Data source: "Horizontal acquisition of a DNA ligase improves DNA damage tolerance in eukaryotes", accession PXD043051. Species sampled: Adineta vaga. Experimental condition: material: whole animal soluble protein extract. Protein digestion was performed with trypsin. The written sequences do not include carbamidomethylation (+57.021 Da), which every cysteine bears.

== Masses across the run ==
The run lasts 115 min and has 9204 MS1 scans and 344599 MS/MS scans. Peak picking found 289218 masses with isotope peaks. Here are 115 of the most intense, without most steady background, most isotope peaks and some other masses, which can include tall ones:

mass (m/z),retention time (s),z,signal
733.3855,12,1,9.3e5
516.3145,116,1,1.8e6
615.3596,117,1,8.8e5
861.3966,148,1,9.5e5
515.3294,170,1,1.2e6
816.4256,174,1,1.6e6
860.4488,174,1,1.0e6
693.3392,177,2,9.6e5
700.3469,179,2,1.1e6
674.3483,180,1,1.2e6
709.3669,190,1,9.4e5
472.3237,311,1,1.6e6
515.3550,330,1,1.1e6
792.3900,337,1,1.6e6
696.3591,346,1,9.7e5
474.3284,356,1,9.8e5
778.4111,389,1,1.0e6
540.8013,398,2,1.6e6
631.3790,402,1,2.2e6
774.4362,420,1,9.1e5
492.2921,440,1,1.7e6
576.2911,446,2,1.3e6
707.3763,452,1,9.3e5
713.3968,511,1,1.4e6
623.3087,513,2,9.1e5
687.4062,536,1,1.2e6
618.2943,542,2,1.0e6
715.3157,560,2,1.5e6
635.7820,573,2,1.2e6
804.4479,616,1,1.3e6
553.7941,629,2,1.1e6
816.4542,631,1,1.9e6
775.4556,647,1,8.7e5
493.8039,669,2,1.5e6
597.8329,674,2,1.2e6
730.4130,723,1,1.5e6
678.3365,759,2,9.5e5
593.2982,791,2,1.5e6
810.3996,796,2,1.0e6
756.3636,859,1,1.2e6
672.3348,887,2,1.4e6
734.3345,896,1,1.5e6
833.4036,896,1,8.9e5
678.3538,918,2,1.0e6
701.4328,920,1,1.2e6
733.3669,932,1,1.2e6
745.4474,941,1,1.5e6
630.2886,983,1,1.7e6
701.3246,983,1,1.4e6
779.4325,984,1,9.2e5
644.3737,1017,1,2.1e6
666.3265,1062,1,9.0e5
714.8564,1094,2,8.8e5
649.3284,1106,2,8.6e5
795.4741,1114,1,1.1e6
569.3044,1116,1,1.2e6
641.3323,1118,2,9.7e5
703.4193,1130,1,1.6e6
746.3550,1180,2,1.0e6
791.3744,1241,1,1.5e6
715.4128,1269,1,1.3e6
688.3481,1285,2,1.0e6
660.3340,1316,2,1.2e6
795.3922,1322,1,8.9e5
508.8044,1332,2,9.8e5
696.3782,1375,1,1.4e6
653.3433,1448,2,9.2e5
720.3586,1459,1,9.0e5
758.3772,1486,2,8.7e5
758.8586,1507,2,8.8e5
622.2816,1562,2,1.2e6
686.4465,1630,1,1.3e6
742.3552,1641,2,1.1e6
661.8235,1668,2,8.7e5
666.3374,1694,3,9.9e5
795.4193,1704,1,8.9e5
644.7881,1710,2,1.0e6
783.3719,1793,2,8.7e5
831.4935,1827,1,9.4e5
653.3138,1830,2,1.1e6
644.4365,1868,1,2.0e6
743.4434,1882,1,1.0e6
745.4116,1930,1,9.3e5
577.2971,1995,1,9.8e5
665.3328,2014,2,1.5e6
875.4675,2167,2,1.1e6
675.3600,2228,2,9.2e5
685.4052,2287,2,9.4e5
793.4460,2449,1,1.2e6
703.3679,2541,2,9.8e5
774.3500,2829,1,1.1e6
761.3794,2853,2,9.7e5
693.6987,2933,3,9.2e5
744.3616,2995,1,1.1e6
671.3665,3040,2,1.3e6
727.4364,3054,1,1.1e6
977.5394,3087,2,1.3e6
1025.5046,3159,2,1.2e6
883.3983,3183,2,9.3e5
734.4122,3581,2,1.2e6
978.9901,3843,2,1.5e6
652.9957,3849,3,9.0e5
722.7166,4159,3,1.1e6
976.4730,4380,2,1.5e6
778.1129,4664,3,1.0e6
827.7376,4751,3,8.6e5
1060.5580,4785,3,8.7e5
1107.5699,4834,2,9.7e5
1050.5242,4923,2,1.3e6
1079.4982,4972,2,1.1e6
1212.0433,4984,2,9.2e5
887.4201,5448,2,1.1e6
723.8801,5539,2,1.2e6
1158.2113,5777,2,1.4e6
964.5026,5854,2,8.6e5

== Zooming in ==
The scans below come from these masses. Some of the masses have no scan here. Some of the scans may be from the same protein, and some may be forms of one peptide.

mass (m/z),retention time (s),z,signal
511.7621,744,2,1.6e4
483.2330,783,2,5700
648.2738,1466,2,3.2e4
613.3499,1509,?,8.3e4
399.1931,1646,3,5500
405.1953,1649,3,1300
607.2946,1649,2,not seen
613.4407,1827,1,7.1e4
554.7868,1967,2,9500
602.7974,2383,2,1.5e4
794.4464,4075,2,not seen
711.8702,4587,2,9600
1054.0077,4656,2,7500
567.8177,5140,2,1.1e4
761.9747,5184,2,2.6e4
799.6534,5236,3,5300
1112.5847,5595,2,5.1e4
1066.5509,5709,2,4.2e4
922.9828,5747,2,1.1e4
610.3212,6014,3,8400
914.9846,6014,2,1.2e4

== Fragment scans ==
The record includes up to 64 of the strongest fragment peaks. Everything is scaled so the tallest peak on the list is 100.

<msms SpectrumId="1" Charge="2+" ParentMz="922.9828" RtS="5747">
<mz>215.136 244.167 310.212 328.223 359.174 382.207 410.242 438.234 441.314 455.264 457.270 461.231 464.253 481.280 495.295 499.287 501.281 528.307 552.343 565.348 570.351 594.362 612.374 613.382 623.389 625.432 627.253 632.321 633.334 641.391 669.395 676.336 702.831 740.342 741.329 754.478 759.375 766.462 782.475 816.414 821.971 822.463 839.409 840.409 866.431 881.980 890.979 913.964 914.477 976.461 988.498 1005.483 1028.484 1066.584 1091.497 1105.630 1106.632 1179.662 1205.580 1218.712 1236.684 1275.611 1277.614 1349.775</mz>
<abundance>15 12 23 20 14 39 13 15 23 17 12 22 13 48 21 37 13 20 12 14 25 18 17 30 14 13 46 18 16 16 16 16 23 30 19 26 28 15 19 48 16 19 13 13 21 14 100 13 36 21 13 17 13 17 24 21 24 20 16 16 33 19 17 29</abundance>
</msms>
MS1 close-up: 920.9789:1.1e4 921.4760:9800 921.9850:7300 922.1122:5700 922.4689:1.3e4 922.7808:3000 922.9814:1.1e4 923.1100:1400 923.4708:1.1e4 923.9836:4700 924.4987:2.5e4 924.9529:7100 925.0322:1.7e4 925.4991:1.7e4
Proposed peptides: {"ITLIEALDHVLSMM[Oxidation]DK": 0.60, "ITLIEALDHVLSM[Oxidation]MDK": 0.35}
Same sequence; the site is what is uncertain.
Assignments, assuming the first: 215.136 b2 | 310.212 b3-H2O | 328.223 b3 | 441.314 b4 | 457.270 TLIE internal | 552.343 b5-H2O | 570.351 b5 | 627.253 y5 | 641.391 b6 | 676.336 y6-CH4SO | 702.831 y12 2+ | 740.342 y6 | 754.478 b7 | 759.375 y13 2+ | 839.409 y7 | 840.409 y7 13C | 866.431 y15 2+ | 890.979 prec-CH4SO 2+ | 913.964 prec-H2O 2+ | 914.477 prec-NH3 2+ | 976.461 y8 | 1091.497 y9 | 1105.630 b10 | 1106.632 b10 13C | 1218.712 b11 | 1275.611 y11

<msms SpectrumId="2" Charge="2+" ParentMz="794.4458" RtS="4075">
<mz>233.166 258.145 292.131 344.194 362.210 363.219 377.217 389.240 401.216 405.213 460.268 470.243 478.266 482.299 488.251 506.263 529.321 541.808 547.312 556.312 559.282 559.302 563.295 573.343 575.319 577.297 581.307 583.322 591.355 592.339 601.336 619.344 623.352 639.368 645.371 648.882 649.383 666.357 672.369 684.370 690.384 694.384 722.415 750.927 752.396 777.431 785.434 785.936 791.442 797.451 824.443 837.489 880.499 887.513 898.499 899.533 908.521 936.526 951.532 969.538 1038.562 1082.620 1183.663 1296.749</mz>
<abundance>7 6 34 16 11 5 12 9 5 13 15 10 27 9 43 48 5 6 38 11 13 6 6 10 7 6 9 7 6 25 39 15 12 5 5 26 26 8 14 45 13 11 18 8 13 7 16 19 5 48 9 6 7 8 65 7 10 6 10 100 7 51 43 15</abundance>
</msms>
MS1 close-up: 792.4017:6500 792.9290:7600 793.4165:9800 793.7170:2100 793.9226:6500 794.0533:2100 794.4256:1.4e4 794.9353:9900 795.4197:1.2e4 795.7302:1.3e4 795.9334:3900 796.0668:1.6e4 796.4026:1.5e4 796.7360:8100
Proposed peptides: {"SGFLTLATLHSALEK": 0.99}
Assignments: 258.145 y2-H2O | 292.131 b3 | 362.210 FLT internal | 377.217 a4 | 389.240 y3 | 405.213 b4 | 478.266 a5 | 488.251 b5-H2O | 506.263 b5 | 541.808 y10 2+ | 547.312 y5 | 591.355 a6 | 592.339 y11 2+ | 601.336 b6-H2O | 619.344 b6 | 648.882 y12 2+ | 649.383 y12 2+ 13C | 666.357 y6-H2O | 672.369 b7-H2O | 684.370 y6 | 690.384 b7 | 722.415 y13 2+ | 750.927 y14 2+ | 785.434 prec-H2O 2+ | 785.936 prec-NH3 2+ | 791.442 b8 | 797.451 y7 | 880.499 y8-H2O | 898.499 y8 | 951.532 y9-H2O | 969.538 y9 | 1082.620 y10 | 1183.663 y11 | 1296.749 y12

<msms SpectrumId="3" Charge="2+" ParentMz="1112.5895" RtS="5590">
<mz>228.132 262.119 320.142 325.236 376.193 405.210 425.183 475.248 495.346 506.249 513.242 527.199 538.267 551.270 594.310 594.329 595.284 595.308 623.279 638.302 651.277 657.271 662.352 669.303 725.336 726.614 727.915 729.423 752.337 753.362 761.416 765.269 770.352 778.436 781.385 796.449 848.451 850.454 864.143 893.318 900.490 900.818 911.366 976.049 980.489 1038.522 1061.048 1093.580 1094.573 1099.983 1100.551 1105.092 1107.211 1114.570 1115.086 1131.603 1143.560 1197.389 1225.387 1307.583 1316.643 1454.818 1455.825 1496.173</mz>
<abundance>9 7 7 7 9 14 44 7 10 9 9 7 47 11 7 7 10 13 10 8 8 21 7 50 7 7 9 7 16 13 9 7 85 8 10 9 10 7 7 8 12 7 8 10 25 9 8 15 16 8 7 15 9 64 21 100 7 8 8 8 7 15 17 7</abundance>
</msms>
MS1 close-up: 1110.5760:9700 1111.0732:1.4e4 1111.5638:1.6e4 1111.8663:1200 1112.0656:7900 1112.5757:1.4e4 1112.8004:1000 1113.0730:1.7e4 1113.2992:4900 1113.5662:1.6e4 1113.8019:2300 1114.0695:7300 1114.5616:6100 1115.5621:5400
Proposed peptides: {"NYFLMTPLLPSVSVGTVETR": 0.99}
Assignments: 405.210 y3 | 425.183 b3 | 538.267 b4 | 662.352 y6 | 669.303 b5 | 727.915 y14 2+ | 752.337 b6-H2O | 761.416 y7 | 770.352 b6 | 778.436 y15 2+ | 848.451 y8 | 900.490 y17 2+ | 980.489 b8 | 1093.580 b9 | 1114.570 y11-NH3 | 1131.603 y11 | 1454.818 y14 | 1455.825 y14 13C

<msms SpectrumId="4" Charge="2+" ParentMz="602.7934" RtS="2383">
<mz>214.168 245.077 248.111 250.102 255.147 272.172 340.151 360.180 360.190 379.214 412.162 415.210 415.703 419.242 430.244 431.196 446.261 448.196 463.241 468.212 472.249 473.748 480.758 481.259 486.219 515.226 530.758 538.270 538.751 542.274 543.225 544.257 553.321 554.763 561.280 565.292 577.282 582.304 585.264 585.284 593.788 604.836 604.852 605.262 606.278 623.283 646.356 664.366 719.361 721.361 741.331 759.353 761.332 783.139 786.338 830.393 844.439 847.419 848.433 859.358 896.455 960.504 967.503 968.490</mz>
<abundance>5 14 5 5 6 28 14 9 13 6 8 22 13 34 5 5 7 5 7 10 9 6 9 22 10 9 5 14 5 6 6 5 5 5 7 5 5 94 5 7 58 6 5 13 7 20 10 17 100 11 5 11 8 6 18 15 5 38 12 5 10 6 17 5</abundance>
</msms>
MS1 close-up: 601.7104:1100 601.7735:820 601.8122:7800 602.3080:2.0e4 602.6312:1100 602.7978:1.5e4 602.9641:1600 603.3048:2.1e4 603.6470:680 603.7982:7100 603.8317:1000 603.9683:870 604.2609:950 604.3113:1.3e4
Proposed peptides: {"EDLQHYFPR": 0.99}
Assignments: 245.077 b2 | 255.147 y2-NH3 | 272.172 y2 | 340.151 b3-H2O | 360.180 y5 2+ | 415.703 y6-NH3 2+ | 419.242 y3 | 448.196 HYF internal | 468.212 b4-H2O | 472.249 y7-NH3 2+ | 480.758 y7 2+ | 486.219 b4 | 538.270 y8 2+ | 542.274 LQHY internal | 582.304 y4 | 593.788 prec-H2O 2+ | 605.262 b5-H2O | 623.283 b5 | 719.361 y5 | 786.338 b6 | 830.393 y6-NH3 | 847.419 y6 | 960.504 y7

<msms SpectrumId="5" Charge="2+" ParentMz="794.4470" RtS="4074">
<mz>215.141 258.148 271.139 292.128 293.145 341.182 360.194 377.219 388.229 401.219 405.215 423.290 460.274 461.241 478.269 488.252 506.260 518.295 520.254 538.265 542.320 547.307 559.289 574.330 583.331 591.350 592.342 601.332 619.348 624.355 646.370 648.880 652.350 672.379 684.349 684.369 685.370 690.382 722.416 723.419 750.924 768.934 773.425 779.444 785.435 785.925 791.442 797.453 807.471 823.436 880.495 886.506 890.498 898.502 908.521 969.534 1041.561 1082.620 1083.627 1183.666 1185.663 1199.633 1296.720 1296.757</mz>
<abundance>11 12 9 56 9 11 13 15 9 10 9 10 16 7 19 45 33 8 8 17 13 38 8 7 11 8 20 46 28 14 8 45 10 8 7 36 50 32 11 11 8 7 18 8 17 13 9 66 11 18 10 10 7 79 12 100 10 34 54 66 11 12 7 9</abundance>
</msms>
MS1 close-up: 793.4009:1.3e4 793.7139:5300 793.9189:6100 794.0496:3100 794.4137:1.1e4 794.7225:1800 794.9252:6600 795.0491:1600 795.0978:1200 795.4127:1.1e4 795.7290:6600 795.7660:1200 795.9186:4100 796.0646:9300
The same precursor as scan 2 and at about the same time. The peaks in common include that scan's y9, y10, y11, y11 2+, y12, y12 2+, y13 2+ and y14 2+.
Proposed peptides: {"SGFLTLATLHSALEK": 0.99}
Assignments: 215.141 LT internal | 258.148 y2-H2O | 292.128 b3 | 377.219 a4 | 405.215 b4 | 460.274 y4 | 478.269 a5 | 488.252 b5-H2O | 506.260 b5 | 547.307 y5 | 583.331 y11-H2O 2+ | 591.350 a6 | 592.342 y11 2+ | 601.332 b6-H2O | 619.348 b6 | 648.880 y12 2+ | 672.379 b7-H2O | 684.369 y6 | 690.382 b7 | 722.416 y13 2+ | 750.924 y14 2+ | 773.425 b8-H2O | 779.444 y7-H2O | 785.435 prec-H2O 2+ | 785.925 prec-NH3 2+ | 791.442 b8 | 797.453 y7 | 880.495 y8-H2O | 886.506 b9-H2O | 898.502 y8 | 969.534 y9 | 1041.561 b10 | 1082.620 y10 | 1183.666 y11 | 1199.633 b12 | 1296.757 y12

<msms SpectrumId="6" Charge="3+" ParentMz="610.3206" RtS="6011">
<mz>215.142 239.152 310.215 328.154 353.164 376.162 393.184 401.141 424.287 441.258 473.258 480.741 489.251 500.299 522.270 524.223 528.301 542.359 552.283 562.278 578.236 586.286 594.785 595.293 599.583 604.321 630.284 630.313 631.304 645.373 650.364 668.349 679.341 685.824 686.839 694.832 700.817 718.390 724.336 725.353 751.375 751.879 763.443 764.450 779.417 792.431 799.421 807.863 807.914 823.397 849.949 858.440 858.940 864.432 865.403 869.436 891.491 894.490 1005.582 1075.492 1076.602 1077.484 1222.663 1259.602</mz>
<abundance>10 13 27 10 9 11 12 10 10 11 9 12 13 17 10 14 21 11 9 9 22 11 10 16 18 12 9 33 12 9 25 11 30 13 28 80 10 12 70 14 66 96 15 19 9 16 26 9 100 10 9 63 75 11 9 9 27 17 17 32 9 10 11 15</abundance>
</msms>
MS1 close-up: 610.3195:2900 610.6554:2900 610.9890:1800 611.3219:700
Proposed peptides: {"ITLIEALDHVLSMMDK": 0.99}
Assignments: 215.142 b2 | 310.215 b3-H2O | 393.184 y3 | 480.741 y8 2+ | 524.223 y4 | 586.286 y10-NH3 2+ | 594.785 y10 2+ | 604.321 prec-H2O 3+ | 630.313 y11 2+ | 685.824 y12-H2O 2+ | 694.832 y12 2+ | 724.336 y6 | 751.375 y13 2+ | 751.879 y13 2+ 13C | 807.914 y14 2+ | 823.397 y7 | 858.440 y15 2+ | 858.940 y15 2+ 13C | 1075.492 y9 | 1259.602 y11

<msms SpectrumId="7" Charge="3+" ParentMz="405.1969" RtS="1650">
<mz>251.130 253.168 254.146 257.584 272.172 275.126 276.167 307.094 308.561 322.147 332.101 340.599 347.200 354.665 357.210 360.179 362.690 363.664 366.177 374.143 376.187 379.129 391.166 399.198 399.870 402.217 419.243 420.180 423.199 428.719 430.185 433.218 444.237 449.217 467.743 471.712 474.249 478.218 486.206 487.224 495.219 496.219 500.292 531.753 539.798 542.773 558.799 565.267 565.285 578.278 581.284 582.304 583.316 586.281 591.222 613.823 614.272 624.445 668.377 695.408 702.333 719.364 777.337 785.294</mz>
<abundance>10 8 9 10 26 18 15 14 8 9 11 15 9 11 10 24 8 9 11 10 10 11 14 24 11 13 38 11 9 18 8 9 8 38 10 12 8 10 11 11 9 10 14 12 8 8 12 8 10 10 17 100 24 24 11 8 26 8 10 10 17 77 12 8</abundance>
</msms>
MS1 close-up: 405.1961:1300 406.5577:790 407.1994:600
Proposed peptides: {"EDLHHYFPR": 0.99}
Assignments: 272.172 y2 | 275.126 HH internal | 360.179 y5 2+ | 366.177 DLH internal | 399.198 prec-H2O 3+ | 402.217 y3-NH3 | 419.243 y3 | 428.719 y6 2+ | 471.712 b7 2+ | 495.219 b4 | 542.773 y8 2+ | 565.285 y4-NH3 | 582.304 y4 | 614.272 b5-H2O | 702.333 y5-NH3 | 719.364 y5 | 777.337 b6-H2O

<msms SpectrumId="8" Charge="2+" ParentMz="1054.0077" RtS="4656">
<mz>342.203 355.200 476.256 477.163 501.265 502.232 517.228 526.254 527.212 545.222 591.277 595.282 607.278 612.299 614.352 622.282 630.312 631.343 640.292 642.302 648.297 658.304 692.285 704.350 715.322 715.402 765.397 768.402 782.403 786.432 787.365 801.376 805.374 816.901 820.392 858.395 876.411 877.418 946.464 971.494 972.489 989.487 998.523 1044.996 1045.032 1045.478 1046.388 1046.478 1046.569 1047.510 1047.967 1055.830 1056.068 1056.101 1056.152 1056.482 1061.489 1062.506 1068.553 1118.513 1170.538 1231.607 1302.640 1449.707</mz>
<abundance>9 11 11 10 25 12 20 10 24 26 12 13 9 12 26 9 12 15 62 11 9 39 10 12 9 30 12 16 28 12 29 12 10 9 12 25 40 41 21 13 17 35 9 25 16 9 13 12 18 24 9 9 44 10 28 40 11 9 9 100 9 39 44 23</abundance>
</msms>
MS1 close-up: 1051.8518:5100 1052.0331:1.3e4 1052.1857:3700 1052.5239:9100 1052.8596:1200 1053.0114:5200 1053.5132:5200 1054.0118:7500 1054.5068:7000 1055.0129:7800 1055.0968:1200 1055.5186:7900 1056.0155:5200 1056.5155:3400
Proposed peptides: {"GVEDGSIFAIGDCATIEQPK": 0.99}
Assignments: 355.200 y3-NH3 | 501.265 y4 | 517.228 a6 | 527.212 b6-H2O | 545.222 b6 | 614.352 y5 | 630.312 a7 | 640.292 b7-H2O | 658.304 b7 | 715.402 y6 | 786.432 y7 | 787.365 b8-H2O | 805.374 b8 | 816.901 y15-NH3 2+ | 858.395 b9-H2O | 876.411 b9 | 877.418 b9 13C | 946.464 y8 | 971.494 b10-H2O | 989.487 b10 | 1044.996 prec-H2O 2+ | 1045.478 prec-NH3 2+ | 1061.489 y9 | 1118.513 y10 | 1231.607 y11 | 1302.640 y12 | 1449.707 y13

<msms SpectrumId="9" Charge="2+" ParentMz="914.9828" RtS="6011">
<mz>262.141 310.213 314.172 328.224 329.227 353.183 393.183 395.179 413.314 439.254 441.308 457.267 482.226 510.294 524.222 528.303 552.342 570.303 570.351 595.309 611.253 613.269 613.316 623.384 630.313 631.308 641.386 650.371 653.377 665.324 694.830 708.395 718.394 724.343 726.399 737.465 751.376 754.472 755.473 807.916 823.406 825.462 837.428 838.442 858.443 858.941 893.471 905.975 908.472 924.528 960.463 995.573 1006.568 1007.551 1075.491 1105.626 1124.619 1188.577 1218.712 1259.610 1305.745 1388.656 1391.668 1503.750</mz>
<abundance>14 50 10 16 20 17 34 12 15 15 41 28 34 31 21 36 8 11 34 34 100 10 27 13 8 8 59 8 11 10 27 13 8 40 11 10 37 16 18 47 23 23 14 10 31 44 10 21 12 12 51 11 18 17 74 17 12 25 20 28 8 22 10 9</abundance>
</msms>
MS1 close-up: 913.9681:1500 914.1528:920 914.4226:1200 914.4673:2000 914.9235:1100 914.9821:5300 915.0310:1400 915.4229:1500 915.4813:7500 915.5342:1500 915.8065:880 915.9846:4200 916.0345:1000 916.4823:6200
Same neutral mass as scan 6, in a different charge state and at about the same time. Recurring here: that scan's y7, y9, y11, y11 2+, y12 2+, y13 2+, y14 2+ and y15 2+.
Proposed peptides: {"ITLIEALDHVLSMMDK": 0.99}
Assignments: 262.141 y2 | 310.213 b3-H2O | 314.172 IEA internal | 328.224 b3 | 393.183 y3 | 413.314 a4 | 441.308 b4 | 457.267 TLIE internal | 524.222 y4 | 552.342 b5-H2O | 570.351 b5 | 611.253 y5 | 623.384 b6-H2O | 630.313 y11 2+ | 641.386 b6 | 653.377 b12 2+ | 694.830 y12 2+ | 724.343 y6 | 751.376 y13 2+ | 754.472 b7 | 807.916 y14 2+ | 823.406 y7 | 858.443 y15 2+ | 858.941 y15 2+ 13C | 905.975 prec-H2O 2+ | 960.463 y8 | 1006.568 b9 | 1075.491 y9 | 1105.626 b10 | 1188.577 y10 | 1218.712 b11 | 1259.610 y11 | 1305.745 b12 | 1388.656 y12

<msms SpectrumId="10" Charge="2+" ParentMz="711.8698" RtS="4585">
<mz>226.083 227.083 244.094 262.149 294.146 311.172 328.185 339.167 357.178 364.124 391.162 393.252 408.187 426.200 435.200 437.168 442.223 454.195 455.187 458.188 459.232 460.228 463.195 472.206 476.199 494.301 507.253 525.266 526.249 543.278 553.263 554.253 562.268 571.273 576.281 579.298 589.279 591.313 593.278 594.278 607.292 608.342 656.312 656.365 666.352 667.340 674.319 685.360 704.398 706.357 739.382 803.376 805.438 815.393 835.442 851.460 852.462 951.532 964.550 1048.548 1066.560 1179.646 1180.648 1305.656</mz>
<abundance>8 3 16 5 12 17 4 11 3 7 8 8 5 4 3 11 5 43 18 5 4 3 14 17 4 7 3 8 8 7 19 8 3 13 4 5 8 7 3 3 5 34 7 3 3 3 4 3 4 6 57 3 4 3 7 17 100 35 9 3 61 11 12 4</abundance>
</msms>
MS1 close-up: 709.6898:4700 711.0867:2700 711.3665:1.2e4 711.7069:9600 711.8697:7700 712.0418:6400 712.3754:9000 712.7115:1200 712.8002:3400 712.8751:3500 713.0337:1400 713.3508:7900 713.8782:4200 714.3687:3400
Proposed peptides: {"ENIDVLMNTFVK": 0.99}
Assignments: 226.083 b2-H2O | 244.094 b2 | 328.185 IDV internal | 339.167 b3-H2O | 357.178 b3 | 393.252 y3 | 454.195 b4-H2O | 459.232 DVLM internal | 472.206 b4 | 494.301 y4 | 525.266 y9-NH3 2+ | 543.278 a5 | 553.263 b5-H2O | 554.253 b5-NH3 | 571.273 b5 | 591.313 y5-NH3 | 608.342 y5 | 666.352 b6-H2O | 667.340 b6-NH3 | 739.382 y6 | 815.393 b7 | 835.442 y7-NH3 | 852.462 y7 | 951.532 y8 | 1048.548 y9-H2O | 1066.560 y9 | 1179.646 y10 | 1180.648 y10 13C

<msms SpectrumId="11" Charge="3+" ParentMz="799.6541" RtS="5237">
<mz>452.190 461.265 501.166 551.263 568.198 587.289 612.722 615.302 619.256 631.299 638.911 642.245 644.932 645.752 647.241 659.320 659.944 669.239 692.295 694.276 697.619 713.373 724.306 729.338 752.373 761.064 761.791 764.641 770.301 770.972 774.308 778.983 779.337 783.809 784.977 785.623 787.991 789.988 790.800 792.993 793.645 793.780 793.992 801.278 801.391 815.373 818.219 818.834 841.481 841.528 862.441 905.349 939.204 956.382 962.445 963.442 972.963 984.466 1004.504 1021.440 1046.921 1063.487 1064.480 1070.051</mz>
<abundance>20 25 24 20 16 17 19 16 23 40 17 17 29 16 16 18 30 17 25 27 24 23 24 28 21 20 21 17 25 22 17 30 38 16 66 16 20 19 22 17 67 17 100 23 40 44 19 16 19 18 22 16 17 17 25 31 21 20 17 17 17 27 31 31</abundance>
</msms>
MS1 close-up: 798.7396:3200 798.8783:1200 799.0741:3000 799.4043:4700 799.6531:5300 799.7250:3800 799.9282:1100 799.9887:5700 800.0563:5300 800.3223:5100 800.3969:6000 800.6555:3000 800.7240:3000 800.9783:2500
Proposed peptides: no peptide assigned

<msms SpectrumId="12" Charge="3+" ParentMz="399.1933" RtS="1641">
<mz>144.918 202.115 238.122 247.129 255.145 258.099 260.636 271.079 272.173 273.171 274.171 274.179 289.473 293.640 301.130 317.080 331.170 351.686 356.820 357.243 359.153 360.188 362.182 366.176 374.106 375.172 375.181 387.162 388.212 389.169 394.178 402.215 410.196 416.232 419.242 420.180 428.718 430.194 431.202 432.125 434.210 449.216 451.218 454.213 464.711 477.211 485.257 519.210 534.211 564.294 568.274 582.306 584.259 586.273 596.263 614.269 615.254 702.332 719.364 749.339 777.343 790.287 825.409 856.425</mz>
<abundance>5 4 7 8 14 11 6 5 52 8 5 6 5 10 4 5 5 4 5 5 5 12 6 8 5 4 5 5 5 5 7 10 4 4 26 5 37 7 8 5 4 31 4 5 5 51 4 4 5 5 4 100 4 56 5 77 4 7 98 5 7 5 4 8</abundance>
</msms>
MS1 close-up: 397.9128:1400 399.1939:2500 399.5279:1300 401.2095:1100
Relative to scan 7, the neutral mass is about 18.01 Da lighter. Shared peaks include scan 7's y2, y3, y4, y5, y5 2+ and y6 2+. Moved by the same mass: scan 7's b4 to 477.211.
Proposed peptides: {"[Glu->pyro-Glu]-EDLHHYFPR": 0.75}
Assignments: 255.145 y2-NH3 | 272.173 y2 | 301.130 HY internal | 360.188 y5 2+ | 362.182 y8 3+ | 366.176 DLH internal | 388.212 LHH internal | 389.169 b6 2+ | 402.215 y3-NH3 | 419.242 y3 | 428.718 y6 2+ | 449.216 a4 | 477.211 b4 | 485.257 y7 2+ | 564.294 y4-H2O | 582.306 y4 | 586.273 a5 | 596.263 b5-H2O | 614.269 b5 | 702.332 y5-NH3 | 719.364 y5 | 749.339 a6 | 777.343 b6 | 856.425 y6

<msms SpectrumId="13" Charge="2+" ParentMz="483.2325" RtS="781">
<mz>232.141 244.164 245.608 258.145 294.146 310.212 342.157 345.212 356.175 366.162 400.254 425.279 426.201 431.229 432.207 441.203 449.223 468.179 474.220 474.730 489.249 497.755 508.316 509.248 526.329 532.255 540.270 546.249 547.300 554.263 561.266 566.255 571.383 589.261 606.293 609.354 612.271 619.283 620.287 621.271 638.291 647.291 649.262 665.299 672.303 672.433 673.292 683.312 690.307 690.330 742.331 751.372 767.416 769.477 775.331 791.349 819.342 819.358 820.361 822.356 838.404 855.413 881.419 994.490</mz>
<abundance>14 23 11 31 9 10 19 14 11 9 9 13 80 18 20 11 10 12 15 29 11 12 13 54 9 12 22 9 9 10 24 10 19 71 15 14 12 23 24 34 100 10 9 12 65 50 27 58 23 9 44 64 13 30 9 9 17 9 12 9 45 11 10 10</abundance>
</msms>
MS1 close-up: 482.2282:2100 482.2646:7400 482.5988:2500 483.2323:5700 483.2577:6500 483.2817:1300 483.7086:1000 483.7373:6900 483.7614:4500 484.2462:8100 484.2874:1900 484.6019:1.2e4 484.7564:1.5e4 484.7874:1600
Proposed peptides: no confident match

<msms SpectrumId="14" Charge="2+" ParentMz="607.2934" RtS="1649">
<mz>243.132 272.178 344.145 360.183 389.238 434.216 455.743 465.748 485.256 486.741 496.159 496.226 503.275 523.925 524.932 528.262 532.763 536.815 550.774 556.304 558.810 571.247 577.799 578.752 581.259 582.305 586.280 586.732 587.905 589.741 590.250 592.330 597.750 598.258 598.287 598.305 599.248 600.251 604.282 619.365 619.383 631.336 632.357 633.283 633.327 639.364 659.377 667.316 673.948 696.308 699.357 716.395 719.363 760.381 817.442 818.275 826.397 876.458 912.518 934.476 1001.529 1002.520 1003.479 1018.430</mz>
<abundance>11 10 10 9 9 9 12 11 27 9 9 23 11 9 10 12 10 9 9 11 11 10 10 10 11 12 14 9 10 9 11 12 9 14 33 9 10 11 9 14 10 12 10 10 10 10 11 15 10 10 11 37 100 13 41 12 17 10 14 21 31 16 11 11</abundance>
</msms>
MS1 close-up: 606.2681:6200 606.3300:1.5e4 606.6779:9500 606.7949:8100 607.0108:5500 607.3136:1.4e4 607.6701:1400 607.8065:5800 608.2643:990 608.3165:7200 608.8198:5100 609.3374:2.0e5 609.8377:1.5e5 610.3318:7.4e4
The same neutral mass as scan 7, in a different charge state and at about the same time. The peaks in common include scan 7's y4, y5 and y5 2+.
Proposed peptides: {"EDLHHYFPR": 0.90}
Assignments: 360.183 y5 2+ | 485.256 y7 2+ | 582.305 y4 | 598.287 prec-H2O 2+ | 719.363 y5

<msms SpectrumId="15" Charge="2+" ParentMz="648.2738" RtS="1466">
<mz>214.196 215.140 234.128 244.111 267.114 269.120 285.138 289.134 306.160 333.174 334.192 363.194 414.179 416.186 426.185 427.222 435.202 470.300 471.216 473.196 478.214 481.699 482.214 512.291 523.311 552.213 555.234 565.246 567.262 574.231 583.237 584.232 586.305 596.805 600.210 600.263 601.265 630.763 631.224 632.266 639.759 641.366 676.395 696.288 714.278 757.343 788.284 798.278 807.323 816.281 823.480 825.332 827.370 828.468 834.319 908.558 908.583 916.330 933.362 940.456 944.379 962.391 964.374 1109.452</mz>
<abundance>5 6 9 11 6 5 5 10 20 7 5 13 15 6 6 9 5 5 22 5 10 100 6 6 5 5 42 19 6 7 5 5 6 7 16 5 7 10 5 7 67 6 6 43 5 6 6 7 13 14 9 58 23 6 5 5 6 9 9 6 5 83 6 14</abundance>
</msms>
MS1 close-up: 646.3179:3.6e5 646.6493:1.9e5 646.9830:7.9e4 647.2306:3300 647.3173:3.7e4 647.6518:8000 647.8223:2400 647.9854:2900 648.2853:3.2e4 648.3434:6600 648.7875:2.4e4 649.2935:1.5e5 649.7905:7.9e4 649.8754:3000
Proposed peptides: no reliable match

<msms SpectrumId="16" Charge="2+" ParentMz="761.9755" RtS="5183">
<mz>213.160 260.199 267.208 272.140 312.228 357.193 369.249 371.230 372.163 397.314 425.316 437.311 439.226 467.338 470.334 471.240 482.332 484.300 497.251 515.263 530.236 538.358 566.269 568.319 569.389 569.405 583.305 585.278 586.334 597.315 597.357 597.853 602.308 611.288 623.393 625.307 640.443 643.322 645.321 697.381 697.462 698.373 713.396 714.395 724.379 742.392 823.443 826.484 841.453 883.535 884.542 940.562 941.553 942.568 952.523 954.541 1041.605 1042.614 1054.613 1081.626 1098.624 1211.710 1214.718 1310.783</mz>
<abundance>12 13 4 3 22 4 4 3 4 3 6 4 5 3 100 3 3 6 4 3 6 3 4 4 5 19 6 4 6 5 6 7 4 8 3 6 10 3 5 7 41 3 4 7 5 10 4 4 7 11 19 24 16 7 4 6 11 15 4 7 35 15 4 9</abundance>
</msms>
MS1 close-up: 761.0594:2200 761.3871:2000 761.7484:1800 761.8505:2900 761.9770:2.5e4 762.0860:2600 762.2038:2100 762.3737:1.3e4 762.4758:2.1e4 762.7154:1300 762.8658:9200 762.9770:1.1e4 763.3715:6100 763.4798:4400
Proposed peptides: {"IVVLGTGWGAVPLLK": 0.99}
Assignments: 213.160 b2 | 260.199 y2 | 312.228 b3 | 369.249 VVLG internal | 371.230 VLGT internal | 425.316 b4 | 470.334 y4 | 482.332 b5 | 569.405 y5 | 597.357 y12-H2O 2+ | 597.853 y12-NH3 2+ | 640.443 y6 | 697.462 y7 | 826.484 b8 | 883.535 y8 | 940.562 y9 | 954.541 b10 | 1041.605 y10 | 1081.626 y11-NH3 | 1098.624 y11 | 1211.710 y12 | 1310.783 y13

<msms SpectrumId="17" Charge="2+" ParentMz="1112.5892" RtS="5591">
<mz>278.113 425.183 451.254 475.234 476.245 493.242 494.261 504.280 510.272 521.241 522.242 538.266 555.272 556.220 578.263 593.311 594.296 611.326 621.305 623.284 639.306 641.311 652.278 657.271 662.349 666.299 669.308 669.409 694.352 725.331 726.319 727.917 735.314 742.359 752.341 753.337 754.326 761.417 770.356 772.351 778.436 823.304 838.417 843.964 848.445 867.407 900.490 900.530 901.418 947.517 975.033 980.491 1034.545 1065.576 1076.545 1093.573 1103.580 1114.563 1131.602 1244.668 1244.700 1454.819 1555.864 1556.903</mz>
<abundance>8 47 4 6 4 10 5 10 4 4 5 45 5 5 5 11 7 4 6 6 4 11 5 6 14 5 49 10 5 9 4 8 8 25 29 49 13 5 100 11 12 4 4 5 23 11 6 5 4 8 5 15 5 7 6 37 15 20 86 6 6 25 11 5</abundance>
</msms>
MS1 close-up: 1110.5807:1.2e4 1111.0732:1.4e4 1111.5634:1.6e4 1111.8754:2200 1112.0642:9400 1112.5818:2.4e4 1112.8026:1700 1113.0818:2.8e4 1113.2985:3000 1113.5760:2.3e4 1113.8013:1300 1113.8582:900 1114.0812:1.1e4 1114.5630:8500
Same precursor as scan 3 and at about the same time. Shared peaks include scan 3's y6, y7, y8, y11, y14, y14 2+, y15 2+ and y17 2+.
Proposed peptides: {"NYFLMTPLLPSVSVGTVETR": 0.99}
Assignments: 278.113 b2 | 425.183 b3 | 504.280 y4 | 510.272 a4 | 521.241 b4-NH3 | 538.266 b4 | 641.311 a5 | 652.278 b5-NH3 | 662.349 y6 | 669.308 b5 | 727.917 y14 2+ | 742.359 a6 | 752.341 b6-H2O | 753.337 b6-NH3 | 761.417 y7 | 770.356 b6 | 778.436 y15 2+ | 843.964 y16 2+ | 848.445 y8 | 867.407 b7 | 900.490 y17 2+ | 947.517 y9 | 980.491 b8 | 1034.545 y10 | 1065.576 a9 | 1076.545 b9-NH3 | 1093.573 b9 | 1103.580 prec-H2O 2+ | 1114.563 y11-NH3 | 1131.602 y11 | 1244.700 y12 | 1454.819 y14 | 1555.864 y15

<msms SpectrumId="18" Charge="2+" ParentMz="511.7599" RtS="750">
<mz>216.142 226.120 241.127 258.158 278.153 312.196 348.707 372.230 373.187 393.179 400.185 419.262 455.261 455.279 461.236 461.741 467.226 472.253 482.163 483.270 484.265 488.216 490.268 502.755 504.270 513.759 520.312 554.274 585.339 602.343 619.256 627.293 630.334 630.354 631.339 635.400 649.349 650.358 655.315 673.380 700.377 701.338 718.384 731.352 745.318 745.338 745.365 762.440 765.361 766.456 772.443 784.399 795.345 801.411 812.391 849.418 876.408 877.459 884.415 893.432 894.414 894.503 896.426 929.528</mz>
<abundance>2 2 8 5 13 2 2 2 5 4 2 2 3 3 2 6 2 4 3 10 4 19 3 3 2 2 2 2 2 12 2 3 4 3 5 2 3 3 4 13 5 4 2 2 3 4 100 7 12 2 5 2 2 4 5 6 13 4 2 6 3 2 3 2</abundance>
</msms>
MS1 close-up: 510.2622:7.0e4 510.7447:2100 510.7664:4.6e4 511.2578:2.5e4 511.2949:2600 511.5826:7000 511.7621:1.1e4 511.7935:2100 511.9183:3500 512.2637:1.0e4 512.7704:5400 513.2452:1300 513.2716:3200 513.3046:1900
Proposed peptides: {"TRPQFDMK": 0.95}
Assignments: 226.120 PQ internal | 241.127 b2-NH3 | 258.158 b2 | 278.153 y2 | 373.187 b6 2+ | 393.179 y3 | 461.236 y7 2+ | 483.270 b4 | 488.216 PQFD internal | 502.755 prec-H2O 2+ | 602.343 a5 | 619.256 PQFDM internal | 630.334 b5 | 745.365 b6 | 765.361 y6 | 876.408 b7

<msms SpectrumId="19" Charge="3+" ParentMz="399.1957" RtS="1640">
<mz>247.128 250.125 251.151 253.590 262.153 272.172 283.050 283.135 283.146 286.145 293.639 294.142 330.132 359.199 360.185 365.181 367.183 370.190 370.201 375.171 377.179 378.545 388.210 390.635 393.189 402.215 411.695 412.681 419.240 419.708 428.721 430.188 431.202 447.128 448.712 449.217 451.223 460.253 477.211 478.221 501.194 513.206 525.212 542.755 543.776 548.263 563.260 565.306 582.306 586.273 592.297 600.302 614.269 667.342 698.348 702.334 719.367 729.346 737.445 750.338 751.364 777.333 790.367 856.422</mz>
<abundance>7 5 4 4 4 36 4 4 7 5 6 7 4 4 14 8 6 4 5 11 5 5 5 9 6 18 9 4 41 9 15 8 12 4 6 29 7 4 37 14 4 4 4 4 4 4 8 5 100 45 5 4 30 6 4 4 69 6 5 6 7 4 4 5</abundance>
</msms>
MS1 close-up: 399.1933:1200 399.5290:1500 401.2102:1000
Against scan 7, this peptide measures about 18.00 Da lighter. Recurring here: that scan's y2, y3, y4, y5, y5 2+ and y6 2+. Shifted by that mass: scan 7's b4 to 477.211.
Proposed peptides: {"[Glu->pyro-Glu]-EDLHHYFPR": 0.75}
Assignments: 251.151 LH internal | 272.172 y2 | 283.146 y4-NH3 2+ | 286.145 y6 3+ | 360.185 y5 2+ | 388.210 LHH internal | 393.189 prec-H2O 3+ | 402.215 y3-NH3 | 419.240 y3 | 428.721 y6 2+ | 449.217 a4 | 477.211 b4 | 582.306 y4 | 586.273 a5 | 614.269 b5 | 702.334 y5-NH3 | 719.367 y5 | 777.333 b6 | 856.422 y6

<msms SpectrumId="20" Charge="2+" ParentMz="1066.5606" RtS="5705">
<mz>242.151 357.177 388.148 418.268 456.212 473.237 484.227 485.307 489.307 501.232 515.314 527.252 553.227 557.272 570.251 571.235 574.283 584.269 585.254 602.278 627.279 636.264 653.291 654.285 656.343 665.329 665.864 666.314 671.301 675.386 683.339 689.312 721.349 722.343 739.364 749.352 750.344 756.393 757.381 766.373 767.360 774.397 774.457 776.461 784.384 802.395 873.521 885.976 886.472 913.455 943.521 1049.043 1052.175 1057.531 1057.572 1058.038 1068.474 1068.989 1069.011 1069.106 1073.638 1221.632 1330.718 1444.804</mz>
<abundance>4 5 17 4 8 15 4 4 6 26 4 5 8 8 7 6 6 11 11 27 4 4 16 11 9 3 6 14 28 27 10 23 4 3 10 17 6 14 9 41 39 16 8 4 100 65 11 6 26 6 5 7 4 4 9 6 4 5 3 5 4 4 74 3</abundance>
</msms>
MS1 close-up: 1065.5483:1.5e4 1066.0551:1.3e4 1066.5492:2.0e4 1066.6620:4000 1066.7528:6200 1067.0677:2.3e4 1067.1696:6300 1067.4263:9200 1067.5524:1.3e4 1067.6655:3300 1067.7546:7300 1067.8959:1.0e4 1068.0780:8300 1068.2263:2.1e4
Proposed peptides: {"GSNELISIPCSVVVWATGIK with an M+2 precursor": 0.70}
Assignments: 388.148 b4 | 418.268 y4 | 473.237 a5 | 489.307 y5 | 501.232 b5 | 675.386 y6 | 683.339 b7-H2O | 774.457 y7 | 873.521 y8

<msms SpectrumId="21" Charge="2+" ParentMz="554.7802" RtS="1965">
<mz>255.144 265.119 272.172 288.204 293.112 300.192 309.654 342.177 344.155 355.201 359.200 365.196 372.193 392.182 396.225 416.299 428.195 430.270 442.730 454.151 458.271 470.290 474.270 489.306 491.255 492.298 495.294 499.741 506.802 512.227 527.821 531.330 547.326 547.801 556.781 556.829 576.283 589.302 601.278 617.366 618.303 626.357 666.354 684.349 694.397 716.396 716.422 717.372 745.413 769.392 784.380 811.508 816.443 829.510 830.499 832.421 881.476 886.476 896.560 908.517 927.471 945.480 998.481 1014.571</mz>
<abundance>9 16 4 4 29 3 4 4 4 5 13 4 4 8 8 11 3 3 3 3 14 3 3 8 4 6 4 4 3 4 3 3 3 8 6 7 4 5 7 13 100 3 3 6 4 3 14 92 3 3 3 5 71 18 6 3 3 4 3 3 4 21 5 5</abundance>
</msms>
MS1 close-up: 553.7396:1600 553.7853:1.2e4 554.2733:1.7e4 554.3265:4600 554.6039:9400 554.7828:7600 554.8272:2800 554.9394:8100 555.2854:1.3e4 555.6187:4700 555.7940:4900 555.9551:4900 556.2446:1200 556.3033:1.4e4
Proposed peptides: {"YEVVCVSPR": 0.99}
Assignments: 255.144 y2-NH3 | 265.119 a2 | 272.172 y2 | 293.112 b2 | 309.654 y5 2+ | 342.177 y3-NH3 | 359.200 y3 | 392.182 b3 | 458.271 y4 | 491.255 b4 | 601.278 y5-NH3 | 618.303 y5 | 717.372 y6 | 816.443 y7 | 927.471 y8-H2O | 945.480 y8

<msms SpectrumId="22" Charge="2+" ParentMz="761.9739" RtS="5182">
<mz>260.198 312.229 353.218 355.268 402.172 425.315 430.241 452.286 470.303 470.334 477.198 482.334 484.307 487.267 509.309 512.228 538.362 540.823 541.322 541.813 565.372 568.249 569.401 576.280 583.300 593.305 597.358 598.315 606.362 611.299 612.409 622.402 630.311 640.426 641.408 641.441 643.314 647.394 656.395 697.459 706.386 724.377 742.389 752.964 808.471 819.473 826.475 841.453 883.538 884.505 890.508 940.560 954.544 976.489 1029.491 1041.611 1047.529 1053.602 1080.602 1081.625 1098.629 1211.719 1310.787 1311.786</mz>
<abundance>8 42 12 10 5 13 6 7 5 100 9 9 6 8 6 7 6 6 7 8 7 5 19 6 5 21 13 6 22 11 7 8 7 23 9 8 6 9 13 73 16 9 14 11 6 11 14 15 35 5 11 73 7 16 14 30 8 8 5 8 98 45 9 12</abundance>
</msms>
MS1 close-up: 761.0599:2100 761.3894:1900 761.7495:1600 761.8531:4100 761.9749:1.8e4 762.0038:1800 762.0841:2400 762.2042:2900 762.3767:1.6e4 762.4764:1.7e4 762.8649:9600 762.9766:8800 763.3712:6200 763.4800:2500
The same precursor as scan 16 and at about the same time. Recurring here: scan 16's y5, y7, y8, y9, y10, y11, y12 and y13.
Proposed peptides: {"IVVLGTGWGAVPLLK": 0.99}
Assignments: 260.198 y2 | 312.229 b3 | 355.268 y3-H2O | 425.315 b4 | 470.334 y4 | 482.334 b5 | 540.823 y11-H2O 2+ | 541.322 y11-H2O 2+ 13C | 565.372 b6-H2O | 569.401 y5 | 597.358 y12-H2O 2+ | 606.362 y12 2+ | 622.402 b7-H2O | 647.394 y13-NH3 2+ | 697.459 y7 | 752.964 prec-H2O 2+ | 808.471 b8-H2O | 826.475 b8 | 883.538 y8 | 940.560 y9 | 954.544 b10 | 1041.611 y10 | 1053.602 b11 | 1080.602 y11-H2O | 1098.629 y11 | 1211.719 y12 | 1310.787 y13 | 1311.786 y13 13C

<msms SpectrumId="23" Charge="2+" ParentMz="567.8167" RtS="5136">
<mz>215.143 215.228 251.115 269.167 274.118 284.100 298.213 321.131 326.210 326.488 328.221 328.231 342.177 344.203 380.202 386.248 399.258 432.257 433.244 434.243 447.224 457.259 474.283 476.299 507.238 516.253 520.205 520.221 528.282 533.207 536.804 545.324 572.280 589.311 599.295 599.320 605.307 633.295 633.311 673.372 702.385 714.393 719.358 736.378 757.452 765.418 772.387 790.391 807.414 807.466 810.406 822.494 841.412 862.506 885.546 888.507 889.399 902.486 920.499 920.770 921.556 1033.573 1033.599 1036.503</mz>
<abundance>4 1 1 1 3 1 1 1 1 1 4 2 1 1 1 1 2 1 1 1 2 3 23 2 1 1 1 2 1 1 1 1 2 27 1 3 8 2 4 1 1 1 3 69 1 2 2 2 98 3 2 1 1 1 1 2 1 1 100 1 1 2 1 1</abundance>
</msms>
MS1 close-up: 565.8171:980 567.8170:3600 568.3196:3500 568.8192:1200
Proposed peptides: {"TLLAFDWIR": 0.95}
Assignments: 298.213 LLA internal | 328.221 b3 | 399.258 b4 | 447.224 LAFD internal | 457.259 y3-NH3 | 474.283 y3 | 520.221 AFDW internal | 572.280 y4-NH3 | 589.311 y4 | 719.358 y5-NH3 | 736.378 y5 | 790.391 y6-NH3 | 807.414 y6 | 902.486 y7-H2O | 920.499 y7 | 1033.573 y8

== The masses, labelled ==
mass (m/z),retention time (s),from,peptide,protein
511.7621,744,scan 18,TRPQFDMK,EF-hand domain-containing protein (A0A813YSV8)
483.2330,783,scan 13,unknown,-
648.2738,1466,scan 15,unknown,-
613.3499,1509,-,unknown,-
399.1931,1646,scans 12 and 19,[Glu->pyro-Glu]-EDLHHYFPR (uncertain),"a variant or close relative of EF-hand domain-containing protein (A0A813YSV8), if the peptide is right"
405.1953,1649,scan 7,EDLHHYFPR,a variant or close relative of EF-hand domain-containing protein (A0A813YSV8)
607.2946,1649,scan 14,EDLHHYFPR,a variant or close relative of EF-hand domain-containing protein (A0A813YSV8)
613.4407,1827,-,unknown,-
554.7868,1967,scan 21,YEVVCVSPR,a variant or close relative of EF-hand domain-containing protein (A0A813YSV8)
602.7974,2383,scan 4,EDLQHYFPR,EF-hand domain-containing protein (A0A813YSV8)
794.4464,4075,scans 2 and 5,SGFLTLATLHSALEK,a variant or close relative of EF-hand domain-containing protein (A0A813YSV8)
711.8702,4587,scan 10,ENIDVLMNTFVK,a variant or close relative of EF-hand domain-containing protein (A0A813YSV8)
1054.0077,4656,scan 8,GVEDGSIFAIGDCATIEQPK,a variant or close relative of EF-hand domain-containing protein (A0A813YSV8)
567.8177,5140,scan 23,TLLAFDWIR,a variant or close relative of EF-hand domain-containing protein (A0A813YSV8)
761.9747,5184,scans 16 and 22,IVVLGTGWGAVPLLK,EF-hand domain-containing protein (A0A813YSV8)
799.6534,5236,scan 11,unknown,-
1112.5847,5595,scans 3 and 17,NYFLMTPLLPSVSVGTVETR,EF-hand domain-containing protein (A0A813YSV8)
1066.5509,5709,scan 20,GSNELISIPCSVVVWATGIK with an M+2 precursor (uncertain),"a variant or close relative of EF-hand domain-containing protein (A0A813YSV8), if the peptide is right"
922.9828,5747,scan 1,ITLIEALDHVLSMM[Oxidation]DK (site uncertain),EF-hand domain-containing protein (A0A813YSV8)
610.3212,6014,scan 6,ITLIEALDHVLSMMDK,EF-hand domain-containing protein (A0A813YSV8)
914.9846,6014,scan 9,ITLIEALDHVLSMMDK,EF-hand domain-containing protein (A0A813YSV8)

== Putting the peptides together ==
- Scans 1, 2, 3, 4, 5, 6, 7, 8, 9, 10, 14, 16, 17, 18, 21, 22 and 23: 11 peptides of EF-hand domain-containing protein (EDS130_LOCUS14446, A0A813YSV8, Adineta ricciae) or of its close relatives. Scans 12, 19 and 20 may belong here too.